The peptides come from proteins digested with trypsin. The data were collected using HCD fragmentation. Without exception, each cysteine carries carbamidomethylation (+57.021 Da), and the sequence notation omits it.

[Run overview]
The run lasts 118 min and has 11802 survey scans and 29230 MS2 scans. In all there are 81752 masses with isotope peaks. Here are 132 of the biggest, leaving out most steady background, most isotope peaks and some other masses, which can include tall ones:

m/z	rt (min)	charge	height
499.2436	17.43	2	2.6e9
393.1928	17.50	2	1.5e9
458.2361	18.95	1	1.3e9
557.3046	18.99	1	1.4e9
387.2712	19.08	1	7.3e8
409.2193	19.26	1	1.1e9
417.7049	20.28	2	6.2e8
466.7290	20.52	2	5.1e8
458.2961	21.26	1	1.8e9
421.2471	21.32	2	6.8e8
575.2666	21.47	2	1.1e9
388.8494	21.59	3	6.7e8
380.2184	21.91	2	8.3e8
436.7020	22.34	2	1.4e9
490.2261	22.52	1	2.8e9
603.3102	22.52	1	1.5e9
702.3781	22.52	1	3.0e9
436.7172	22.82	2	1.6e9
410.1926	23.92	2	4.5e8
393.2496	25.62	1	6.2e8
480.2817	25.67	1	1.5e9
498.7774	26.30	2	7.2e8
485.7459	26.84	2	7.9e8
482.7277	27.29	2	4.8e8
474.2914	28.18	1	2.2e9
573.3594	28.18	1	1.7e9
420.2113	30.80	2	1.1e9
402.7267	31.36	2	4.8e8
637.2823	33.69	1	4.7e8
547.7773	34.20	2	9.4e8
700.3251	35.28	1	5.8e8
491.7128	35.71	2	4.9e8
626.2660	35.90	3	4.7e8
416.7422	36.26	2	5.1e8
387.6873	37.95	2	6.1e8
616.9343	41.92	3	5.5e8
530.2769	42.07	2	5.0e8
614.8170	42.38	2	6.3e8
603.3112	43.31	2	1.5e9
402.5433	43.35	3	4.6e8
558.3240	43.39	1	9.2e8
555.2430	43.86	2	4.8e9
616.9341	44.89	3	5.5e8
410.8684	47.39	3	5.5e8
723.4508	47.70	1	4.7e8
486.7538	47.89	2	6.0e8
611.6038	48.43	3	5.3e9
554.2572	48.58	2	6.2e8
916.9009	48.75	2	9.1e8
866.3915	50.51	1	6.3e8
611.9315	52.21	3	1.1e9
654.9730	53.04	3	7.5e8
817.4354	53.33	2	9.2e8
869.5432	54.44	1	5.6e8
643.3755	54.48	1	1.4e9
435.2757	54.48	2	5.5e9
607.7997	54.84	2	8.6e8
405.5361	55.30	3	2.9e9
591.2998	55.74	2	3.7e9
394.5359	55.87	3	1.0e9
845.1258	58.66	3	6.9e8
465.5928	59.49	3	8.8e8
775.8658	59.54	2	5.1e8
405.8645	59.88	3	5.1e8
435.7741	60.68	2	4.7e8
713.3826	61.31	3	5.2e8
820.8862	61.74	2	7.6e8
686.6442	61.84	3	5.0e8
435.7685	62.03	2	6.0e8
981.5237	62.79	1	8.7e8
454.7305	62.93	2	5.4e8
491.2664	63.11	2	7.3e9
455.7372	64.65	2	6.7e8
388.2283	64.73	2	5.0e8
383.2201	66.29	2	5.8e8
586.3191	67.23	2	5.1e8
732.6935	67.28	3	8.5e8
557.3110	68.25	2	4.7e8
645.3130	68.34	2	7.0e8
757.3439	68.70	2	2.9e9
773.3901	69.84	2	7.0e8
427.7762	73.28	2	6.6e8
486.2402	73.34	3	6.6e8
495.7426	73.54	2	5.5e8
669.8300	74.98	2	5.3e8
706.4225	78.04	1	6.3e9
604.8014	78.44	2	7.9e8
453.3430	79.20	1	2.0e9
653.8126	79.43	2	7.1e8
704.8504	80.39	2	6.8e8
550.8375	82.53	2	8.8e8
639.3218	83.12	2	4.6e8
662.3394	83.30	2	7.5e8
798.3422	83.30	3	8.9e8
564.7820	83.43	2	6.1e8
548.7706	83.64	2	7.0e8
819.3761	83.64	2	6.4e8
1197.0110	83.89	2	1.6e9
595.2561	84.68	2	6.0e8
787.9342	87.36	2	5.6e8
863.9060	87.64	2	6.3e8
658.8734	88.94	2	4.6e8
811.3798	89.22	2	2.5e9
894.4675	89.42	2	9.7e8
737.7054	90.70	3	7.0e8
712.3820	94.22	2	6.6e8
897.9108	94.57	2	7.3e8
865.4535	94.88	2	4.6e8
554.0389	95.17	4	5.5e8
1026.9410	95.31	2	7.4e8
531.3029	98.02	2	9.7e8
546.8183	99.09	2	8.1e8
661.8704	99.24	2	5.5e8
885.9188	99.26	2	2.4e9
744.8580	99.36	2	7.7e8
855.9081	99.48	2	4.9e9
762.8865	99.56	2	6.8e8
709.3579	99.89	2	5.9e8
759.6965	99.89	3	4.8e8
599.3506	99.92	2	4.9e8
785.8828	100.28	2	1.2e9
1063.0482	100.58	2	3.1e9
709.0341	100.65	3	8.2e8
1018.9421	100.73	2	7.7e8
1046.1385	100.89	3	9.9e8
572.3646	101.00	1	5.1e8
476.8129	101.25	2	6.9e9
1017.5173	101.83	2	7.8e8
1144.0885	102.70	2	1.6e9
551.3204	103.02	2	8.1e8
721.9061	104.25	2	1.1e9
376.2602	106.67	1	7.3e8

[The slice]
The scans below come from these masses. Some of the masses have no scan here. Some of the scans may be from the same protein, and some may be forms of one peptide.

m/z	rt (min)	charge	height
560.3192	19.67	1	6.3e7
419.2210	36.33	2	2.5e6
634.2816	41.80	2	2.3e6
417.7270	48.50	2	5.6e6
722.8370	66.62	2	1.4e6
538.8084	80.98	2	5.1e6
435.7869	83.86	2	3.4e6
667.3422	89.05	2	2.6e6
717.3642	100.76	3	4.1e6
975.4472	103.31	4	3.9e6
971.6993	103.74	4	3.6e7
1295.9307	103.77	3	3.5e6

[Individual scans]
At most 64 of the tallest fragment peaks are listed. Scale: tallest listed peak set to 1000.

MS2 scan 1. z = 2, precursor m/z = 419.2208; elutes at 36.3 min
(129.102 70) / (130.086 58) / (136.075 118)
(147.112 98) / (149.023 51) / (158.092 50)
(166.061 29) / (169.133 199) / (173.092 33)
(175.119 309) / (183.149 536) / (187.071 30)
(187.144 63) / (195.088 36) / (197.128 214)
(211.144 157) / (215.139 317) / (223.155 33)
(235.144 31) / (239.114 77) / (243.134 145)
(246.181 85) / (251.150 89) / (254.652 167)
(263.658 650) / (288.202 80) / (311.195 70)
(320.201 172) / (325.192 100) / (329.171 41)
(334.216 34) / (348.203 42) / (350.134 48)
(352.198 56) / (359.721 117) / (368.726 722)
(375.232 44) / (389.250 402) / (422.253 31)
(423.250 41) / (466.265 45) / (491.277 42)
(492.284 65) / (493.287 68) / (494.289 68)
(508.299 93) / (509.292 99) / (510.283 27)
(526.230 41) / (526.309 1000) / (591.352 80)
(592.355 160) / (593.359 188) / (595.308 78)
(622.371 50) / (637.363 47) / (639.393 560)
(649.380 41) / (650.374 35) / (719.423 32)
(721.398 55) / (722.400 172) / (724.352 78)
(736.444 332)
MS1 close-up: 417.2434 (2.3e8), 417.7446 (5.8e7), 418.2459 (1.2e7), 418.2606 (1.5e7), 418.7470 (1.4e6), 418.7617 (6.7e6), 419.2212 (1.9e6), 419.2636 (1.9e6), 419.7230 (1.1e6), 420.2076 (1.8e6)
Candidate sequences: {"LEEGYVK": "90%"}
Peak assignments: y1-H2O = 129.10; y1-NH3 = 130.09; immonium Y = 136.08; y1 = 147.11; a2 = 215.14; b2 = 243.13; y2 = 246.18; y4 = 466.27; y5 = 595.31; y6 = 724.35
Probable second peptide in the scan: VPLHTLR, 2+, precursor 418.26. Ions: y1 = 175.12; b2 = 197.13; y2 = 288.20; y3 = 389.25; y4 = 526.31; y5 = 639.39; y6 = 736.44

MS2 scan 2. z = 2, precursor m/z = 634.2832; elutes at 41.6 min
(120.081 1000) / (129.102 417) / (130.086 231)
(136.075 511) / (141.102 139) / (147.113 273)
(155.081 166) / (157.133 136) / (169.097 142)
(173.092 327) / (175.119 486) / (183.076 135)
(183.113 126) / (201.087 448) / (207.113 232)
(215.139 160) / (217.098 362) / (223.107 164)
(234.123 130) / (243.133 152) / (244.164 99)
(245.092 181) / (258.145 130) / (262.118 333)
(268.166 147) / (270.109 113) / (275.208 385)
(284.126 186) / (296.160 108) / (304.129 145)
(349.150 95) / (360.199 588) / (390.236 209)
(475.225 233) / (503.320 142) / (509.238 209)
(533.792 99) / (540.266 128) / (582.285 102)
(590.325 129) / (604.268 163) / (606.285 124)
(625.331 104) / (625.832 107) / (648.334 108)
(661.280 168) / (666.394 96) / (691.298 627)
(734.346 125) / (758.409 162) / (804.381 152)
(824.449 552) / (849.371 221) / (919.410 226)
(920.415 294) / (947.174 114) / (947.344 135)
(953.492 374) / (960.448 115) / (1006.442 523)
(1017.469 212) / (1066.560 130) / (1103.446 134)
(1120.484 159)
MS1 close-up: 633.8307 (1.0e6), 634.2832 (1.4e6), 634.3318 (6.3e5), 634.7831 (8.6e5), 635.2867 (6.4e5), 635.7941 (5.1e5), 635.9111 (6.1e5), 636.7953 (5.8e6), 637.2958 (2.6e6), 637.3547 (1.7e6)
Candidate sequences: {"FNSS[+27.9949]LSEDGQR": "90%"}
Peak assignments: immonium F = 120.08; y1 = 175.12; a2 = 234.12; b2-NH3 = 245.09; b2 = 262.12; b3 = 349.15; y3 = 360.20; y4 = 475.23; y5 = 604.27; y6 = 691.30; y7 = 804.38; y8 = 919.41; y9 = 1006.44; y10 = 1120.48

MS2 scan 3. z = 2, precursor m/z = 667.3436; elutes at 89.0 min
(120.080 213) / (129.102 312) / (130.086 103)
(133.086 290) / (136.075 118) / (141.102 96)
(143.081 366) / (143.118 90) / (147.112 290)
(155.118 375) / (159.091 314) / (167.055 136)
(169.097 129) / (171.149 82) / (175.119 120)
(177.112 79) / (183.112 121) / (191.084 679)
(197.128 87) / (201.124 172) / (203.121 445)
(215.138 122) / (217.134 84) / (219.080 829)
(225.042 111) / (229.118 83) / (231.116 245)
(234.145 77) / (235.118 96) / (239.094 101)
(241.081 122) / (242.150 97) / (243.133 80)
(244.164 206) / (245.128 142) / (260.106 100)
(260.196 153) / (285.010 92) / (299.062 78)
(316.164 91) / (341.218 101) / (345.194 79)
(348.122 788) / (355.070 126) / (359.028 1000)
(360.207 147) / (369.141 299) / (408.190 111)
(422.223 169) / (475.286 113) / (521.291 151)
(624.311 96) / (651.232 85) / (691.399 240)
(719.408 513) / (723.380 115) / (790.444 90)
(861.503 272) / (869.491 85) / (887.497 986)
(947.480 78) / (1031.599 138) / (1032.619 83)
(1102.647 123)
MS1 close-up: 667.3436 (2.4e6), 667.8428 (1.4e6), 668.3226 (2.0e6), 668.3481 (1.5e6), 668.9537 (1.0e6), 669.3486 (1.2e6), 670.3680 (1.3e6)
Candidate sequences: {"SMEVPAPFAGTVK": "99%"}
Peak assignments: immonium F = 120.08; y1-H2O = 129.10; y1-NH3 = 130.09; y1 = 147.11; a2 = 191.08; b2 = 219.08; int(APF) = 316.16; b3 = 348.12; y7^2+ = 360.21; y5 = 475.29; y7 = 719.41; y8 = 790.44; y9-H2O = 869.49; y9 = 887.50

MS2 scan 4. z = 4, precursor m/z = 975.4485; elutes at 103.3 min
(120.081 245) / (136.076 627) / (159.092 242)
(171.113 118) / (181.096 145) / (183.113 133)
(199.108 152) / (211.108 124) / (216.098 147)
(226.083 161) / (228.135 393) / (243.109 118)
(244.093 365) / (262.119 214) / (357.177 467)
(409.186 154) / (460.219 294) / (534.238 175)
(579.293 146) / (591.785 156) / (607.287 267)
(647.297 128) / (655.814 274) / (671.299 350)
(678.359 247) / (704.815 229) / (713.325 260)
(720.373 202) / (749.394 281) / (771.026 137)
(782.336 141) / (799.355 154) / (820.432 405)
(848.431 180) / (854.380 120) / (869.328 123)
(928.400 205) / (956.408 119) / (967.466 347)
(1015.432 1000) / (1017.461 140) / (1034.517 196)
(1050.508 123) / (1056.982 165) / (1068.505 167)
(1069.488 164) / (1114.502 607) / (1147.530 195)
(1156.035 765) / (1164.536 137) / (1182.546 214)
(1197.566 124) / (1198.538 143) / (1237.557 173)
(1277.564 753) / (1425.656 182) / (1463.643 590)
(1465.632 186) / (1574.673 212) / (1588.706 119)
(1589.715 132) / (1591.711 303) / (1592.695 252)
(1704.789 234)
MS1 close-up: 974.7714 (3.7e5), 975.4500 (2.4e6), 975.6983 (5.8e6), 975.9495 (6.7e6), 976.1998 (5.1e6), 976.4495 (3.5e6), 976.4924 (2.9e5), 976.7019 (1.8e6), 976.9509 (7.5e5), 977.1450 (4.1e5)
Candidate sequences: unknown

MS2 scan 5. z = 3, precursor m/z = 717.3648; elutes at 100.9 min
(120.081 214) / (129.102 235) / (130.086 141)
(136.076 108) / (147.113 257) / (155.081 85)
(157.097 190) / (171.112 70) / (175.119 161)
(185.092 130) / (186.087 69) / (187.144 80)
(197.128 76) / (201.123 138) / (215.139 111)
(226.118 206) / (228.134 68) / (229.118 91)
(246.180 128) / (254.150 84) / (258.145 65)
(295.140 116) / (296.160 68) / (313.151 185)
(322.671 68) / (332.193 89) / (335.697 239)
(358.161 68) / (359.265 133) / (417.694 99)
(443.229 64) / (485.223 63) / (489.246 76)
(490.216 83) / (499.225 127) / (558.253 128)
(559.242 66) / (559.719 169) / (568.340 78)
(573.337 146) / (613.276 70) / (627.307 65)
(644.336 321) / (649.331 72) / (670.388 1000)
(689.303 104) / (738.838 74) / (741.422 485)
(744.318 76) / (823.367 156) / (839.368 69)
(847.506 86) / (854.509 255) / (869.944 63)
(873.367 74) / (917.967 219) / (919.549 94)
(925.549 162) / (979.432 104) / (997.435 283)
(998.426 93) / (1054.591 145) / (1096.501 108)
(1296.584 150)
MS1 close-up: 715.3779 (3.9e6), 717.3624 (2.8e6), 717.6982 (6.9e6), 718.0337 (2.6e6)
Candidate sequences: {"GPVEHDGFSAVEAIAPGVIER": "99%"}
Peak assignments: immonium F = 120.08; int(GV-CO) = 129.10; b2 = 155.08; int(GV) = 157.10; int(AV) = 171.11; y1 = 175.12; int(PV) = 197.13; int(VE-CO) = 201.12; int(APG) = 226.12; int(VE) = 229.12; b3 = 254.15; int(SAV) = 258.15; y6^2+ = 335.70; b10-H2O^2+ = 490.22; b10^2+ = 499.23; y5 = 573.34; b12^2+ = 613.28; y6 = 670.39; y7 = 741.42; b8 = 839.37; y8 = 854.51; y9 = 925.55; b10-H2O = 979.43; b10 = 997.44; y10 = 1054.59; b11 = 1096.50; b13 = 1296.58

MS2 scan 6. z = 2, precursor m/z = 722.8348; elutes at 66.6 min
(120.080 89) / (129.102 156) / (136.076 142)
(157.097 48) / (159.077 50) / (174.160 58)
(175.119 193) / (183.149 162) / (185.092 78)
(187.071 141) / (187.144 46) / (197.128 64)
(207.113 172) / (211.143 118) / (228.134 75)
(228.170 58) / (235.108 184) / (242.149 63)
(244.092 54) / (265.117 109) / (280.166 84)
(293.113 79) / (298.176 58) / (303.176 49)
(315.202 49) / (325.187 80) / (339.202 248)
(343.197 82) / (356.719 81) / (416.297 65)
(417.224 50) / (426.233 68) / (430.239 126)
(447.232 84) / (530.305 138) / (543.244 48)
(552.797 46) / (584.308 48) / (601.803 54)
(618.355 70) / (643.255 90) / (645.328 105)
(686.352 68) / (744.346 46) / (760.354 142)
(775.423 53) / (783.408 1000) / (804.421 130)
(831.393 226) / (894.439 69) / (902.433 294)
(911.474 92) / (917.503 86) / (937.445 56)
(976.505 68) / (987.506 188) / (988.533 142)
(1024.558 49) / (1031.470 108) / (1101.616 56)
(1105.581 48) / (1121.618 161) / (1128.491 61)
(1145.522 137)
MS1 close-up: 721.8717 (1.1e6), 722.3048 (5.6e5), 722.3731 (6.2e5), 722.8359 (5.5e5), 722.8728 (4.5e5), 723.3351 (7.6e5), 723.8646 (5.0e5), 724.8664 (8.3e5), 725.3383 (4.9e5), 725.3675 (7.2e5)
Candidate sequences: {"DALNQ[+0.9840]AADDLNQR": "95%"}
Peak assignments: a2 = 159.08; y1 = 175.12; b2 = 187.07; y2 = 303.18; y3 = 417.22; y4 = 530.31; b5 = 543.24; y5 = 645.33; y6 = 760.35; y7 = 831.39; y8 = 902.43; y9 = 1031.47; y10-NH3 = 1128.49; y10 = 1145.52

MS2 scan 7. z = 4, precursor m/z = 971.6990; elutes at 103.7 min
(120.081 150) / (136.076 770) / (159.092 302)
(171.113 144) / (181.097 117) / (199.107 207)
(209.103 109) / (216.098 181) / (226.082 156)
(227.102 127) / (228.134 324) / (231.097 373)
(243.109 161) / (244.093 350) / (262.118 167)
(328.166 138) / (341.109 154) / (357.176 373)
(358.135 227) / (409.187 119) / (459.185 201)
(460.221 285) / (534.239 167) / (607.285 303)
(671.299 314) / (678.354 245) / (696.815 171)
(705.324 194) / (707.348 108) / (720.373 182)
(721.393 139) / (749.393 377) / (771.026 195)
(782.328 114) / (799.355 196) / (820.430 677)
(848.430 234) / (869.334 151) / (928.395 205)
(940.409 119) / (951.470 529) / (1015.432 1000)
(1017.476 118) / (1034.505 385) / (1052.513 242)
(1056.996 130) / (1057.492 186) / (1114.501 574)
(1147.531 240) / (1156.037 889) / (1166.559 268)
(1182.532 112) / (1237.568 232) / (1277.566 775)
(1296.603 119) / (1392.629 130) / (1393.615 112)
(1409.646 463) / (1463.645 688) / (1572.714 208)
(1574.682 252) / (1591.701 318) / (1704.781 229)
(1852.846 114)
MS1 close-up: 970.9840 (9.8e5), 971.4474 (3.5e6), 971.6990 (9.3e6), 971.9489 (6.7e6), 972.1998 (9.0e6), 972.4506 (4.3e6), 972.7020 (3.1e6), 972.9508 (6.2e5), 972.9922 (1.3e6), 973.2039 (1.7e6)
Candidate sequences: {"INELAHAAMTNQDYPTFNFLQW[+15.9949]YVAEQHEEEK as its M+1 isotope": "60%", "INELAHAAMTNQDYPTFNFLQWYVAEQH[+15.9949]EEEK as its M+1 isotope": "35%"}
Too few site-determining ions to place the modification firmly.
Peak assignments under the best match: immonium F = 120.08; immonium Y = 136.08; immonium W = 159.09; int(VA) = 171.11; int(PT-H2O) = 181.10; int(PT) = 199.11; int(AH) = 209.10; int(TN) = 216.10; int(NE-H2O) = 226.08; b2 = 228.13; int(NQ) = 243.11; int(NE) = 244.09; int(FN) = 262.12; b3 = 357.18; int(NQD) = 358.14; int(FNF) = 409.19; int(TNQD) = 459.19; int(PTFN) = 460.22; y4 = 534.24; int(LQW[+15.9949]Y) = 607.29; y5 = 671.30; b6 = 678.35; b13-NH3^2+ = 696.82; b13^2+ = 705.32; int(PTFNFL) = 720.37; a7 = 721.39; b7 = 749.39; y18^3+ = 771.03; y6-NH3 = 782.33; y6 = 799.36; b8 = 820.43; y7 = 928.40; b9 = 951.47; b10-H2O = 1034.51; b10 = 1052.51; y16^2+ = 1057.00; y16^2+ isotope = 1057.49; y18-NH3^2+ = 1147.53; y18^2+ = 1156.04; b11 = 1166.56; y19^2+ = 1237.57; b13-NH3 = 1392.63; b13 = 1409.65; y11 = 1463.65; b14 = 1572.71; y12-NH3 = 1574.68; y12 = 1591.70; y13 = 1704.78

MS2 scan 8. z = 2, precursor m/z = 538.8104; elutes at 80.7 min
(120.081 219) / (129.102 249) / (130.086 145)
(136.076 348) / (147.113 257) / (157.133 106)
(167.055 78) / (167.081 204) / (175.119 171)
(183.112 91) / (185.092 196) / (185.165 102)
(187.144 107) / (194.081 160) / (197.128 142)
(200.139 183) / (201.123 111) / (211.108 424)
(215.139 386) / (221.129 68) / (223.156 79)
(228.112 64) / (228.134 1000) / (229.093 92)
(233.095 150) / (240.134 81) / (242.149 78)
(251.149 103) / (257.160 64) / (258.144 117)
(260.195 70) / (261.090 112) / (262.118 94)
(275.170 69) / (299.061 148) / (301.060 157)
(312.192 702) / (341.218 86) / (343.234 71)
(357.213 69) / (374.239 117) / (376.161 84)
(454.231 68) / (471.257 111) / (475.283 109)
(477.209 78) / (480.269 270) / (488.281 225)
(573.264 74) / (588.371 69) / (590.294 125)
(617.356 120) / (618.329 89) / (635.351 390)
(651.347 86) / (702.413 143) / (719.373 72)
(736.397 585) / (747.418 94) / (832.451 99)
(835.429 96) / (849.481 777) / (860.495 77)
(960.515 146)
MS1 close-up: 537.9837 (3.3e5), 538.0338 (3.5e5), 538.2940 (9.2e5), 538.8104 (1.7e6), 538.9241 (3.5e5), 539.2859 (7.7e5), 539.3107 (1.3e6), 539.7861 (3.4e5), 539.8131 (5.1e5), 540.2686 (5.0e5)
Candidate sequences: {"VQITFNNLK": "99%"}
Peak assignments: immonium F = 120.08; y1-H2O = 129.10; y1-NH3 = 130.09; y1 = 147.11; int(IT-CO) = 187.14; int(IT-H2O) = 197.13; a2 = 200.14; b2-NH3 = 211.11; int(IT) = 215.14; b2 = 228.13; int(NN) = 229.09; int(QI) = 242.15; y2 = 260.20; int(FN) = 262.12; b3 = 341.22; y3-NH3 = 357.21; y3 = 374.24; int(FNN) = 376.16; y4-NH3 = 471.26; int(TFNN) = 477.21; y8-H2O^2+ = 480.27; y4 = 488.28; y5-NH3 = 618.33; y5 = 635.35; y6-NH3 = 719.37; y6 = 736.40; y7-NH3 = 832.45; y7 = 849.48; y8-NH3 = 960.52

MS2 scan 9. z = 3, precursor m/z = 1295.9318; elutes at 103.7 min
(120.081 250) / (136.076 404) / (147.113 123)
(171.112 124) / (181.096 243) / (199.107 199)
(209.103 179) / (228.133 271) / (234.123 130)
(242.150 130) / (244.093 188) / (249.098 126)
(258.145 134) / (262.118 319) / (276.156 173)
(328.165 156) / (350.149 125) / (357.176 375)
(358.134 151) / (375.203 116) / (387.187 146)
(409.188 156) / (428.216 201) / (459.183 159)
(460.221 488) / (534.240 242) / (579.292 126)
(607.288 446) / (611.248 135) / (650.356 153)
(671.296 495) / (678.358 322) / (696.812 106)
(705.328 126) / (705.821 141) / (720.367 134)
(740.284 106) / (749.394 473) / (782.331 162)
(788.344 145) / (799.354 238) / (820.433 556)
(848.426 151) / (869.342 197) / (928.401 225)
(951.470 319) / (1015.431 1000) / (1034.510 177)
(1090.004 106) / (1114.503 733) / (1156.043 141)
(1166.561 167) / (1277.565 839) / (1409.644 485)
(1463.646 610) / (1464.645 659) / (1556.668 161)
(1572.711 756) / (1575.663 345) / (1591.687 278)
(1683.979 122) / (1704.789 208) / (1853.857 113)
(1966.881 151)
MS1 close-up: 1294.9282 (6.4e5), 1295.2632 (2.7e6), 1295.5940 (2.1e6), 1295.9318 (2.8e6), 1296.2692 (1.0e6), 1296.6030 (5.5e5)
Candidate sequences: {"INELAHAAMTNQDYPTFNFLQW[+15.9949]YVAEQHEEEK as its M+3 isotope": "65%", "INELAHAAMTNQDYPTFNFLQWYVAEQH[+15.9949]EEEK as its M+3 isotope": "35%"}
Too few site-determining ions to place the modification firmly.
Peak assignments under the best match: immonium F = 120.08; immonium Y = 136.08; y1 = 147.11; int(VA) = 171.11; int(PT-H2O) = 181.10; int(PT) = 199.11; int(AH) = 209.10; b2 = 228.13; int(FN-CO) = 234.12; int(LQ) = 242.15; int(NE) = 244.09; y2-H2O = 258.15; int(FN) = 262.12; y2 = 276.16; b3 = 357.18; int(NQD) = 358.13; b7^2+ = 375.20; y3-H2O = 387.19; int(FNF) = 409.19; int(NELA) = 428.22; int(TNQD) = 459.18; int(PTFN) = 460.22; y4 = 534.24; int(LQW[+15.9949]Y) = 607.29; y5 = 671.30; b6 = 678.36; b13-NH3^2+ = 696.81; b13^2+ = 705.33; int(PTFNFL) = 720.37; b7 = 749.39; y6-NH3 = 782.33; y6 = 799.35; b8 = 820.43; y7 = 928.40; b9 = 951.47; b10-H2O = 1034.51; b19^2+ = 1090.00; y18^2+ = 1156.04; b11 = 1166.56; b13 = 1409.64; y11 = 1463.65; y11 isotope = 1464.65; b14 = 1572.71; y12 = 1591.69; y13 = 1704.79

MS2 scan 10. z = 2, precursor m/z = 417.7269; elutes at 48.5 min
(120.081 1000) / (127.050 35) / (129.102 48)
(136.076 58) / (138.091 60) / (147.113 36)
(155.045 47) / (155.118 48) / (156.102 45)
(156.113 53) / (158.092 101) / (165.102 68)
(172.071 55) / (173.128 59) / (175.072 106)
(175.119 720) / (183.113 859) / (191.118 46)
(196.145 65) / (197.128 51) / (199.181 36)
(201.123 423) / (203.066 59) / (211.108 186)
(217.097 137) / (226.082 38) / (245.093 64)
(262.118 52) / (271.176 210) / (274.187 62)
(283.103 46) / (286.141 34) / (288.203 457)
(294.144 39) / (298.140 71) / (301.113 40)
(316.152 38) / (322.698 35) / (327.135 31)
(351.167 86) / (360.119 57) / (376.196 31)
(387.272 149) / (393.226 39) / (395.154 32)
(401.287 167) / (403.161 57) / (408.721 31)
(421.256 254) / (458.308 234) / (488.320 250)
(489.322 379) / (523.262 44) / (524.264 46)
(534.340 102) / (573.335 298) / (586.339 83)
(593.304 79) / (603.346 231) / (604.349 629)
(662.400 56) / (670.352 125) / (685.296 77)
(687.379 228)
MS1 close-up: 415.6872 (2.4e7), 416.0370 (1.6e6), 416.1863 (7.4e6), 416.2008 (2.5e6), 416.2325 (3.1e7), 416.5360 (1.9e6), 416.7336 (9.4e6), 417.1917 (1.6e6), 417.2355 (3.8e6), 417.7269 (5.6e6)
Candidate sequences: {"FNDAVIR": "99%"}
Peak assignments: immonium F = 120.08; y1-NH3 = 158.09; y1 = 175.12; b2-NH3 = 245.09; b2 = 262.12; y2-NH3 = 271.18; int(DAV) = 286.14; y2 = 288.20; int(NDA) = 301.11; b3-NH3 = 360.12; y3 = 387.27; p-H2O^2+ = 408.72; y4 = 458.31; y5 = 573.34; y6-NH3 = 670.35; y6 = 687.38

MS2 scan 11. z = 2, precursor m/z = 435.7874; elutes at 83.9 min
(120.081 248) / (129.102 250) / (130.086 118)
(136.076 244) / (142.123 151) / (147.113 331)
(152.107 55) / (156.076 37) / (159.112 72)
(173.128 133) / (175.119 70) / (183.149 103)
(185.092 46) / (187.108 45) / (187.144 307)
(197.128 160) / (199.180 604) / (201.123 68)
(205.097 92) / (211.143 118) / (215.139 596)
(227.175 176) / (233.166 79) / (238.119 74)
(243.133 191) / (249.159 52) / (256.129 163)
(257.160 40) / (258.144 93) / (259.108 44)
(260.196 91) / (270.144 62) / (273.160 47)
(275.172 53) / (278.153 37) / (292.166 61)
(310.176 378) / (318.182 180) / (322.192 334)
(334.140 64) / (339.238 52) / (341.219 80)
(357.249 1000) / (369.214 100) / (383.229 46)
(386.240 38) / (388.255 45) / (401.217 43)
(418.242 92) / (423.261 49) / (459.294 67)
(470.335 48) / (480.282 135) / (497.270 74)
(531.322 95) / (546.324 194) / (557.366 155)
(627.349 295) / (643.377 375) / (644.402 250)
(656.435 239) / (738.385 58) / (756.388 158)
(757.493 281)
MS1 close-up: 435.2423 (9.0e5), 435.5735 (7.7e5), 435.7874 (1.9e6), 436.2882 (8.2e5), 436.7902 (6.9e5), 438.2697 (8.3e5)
Candidate sequences: {"ITVSIPLK": "50%", "LTVSLPLK": "50%"}
The I/L forms fit the peaks equally well.
Peak assignments under the best match: y1-H2O = 129.10; y1-NH3 = 130.09; y1 = 147.11; a2 = 187.14; b2-H2O = 197.13; b2 = 215.14; y2 = 260.20; y3-H2O = 339.24; y3 = 357.25; b4-H2O = 383.23; y4 = 470.34; y5 = 557.37; y6 = 656.44
Probable second peptide in the scan: LEFGLYK, 2+, precursor 435.24. Ions: b2 = 243.13; y2 = 310.18; y3 = 423.26; y4 = 480.28; y5 = 627.35; y6 = 756.39

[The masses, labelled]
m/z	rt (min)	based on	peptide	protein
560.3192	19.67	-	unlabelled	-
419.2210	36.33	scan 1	LEEGYVK	-
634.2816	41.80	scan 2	FNSS[+27.9949]LSEDGQR	-
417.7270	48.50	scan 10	FNDAVIR	-
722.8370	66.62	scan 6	DALNQ[+0.9840]AADDLNQR	-
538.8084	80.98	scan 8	VQITFNNLK	-
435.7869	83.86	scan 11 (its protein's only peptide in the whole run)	ITVSIPLK (I or L uncertain)	FFAR1 (rests on one peptide)
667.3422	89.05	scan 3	SMEVPAPFAGTVK	-
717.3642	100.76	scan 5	GPVEHDGFSAVEAIAPGVIER	-
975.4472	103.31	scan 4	unlabelled	-
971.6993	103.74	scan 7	INELAHAAMTNQDYPTFNFLQW[+15.9949]YVAEQHEEEK as its M+1 isotope (site uncertain)	-
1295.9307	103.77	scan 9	INELAHAAMTNQDYPTFNFLQW[+15.9949]YVAEQHEEEK as its M+3 isotope (site uncertain)	-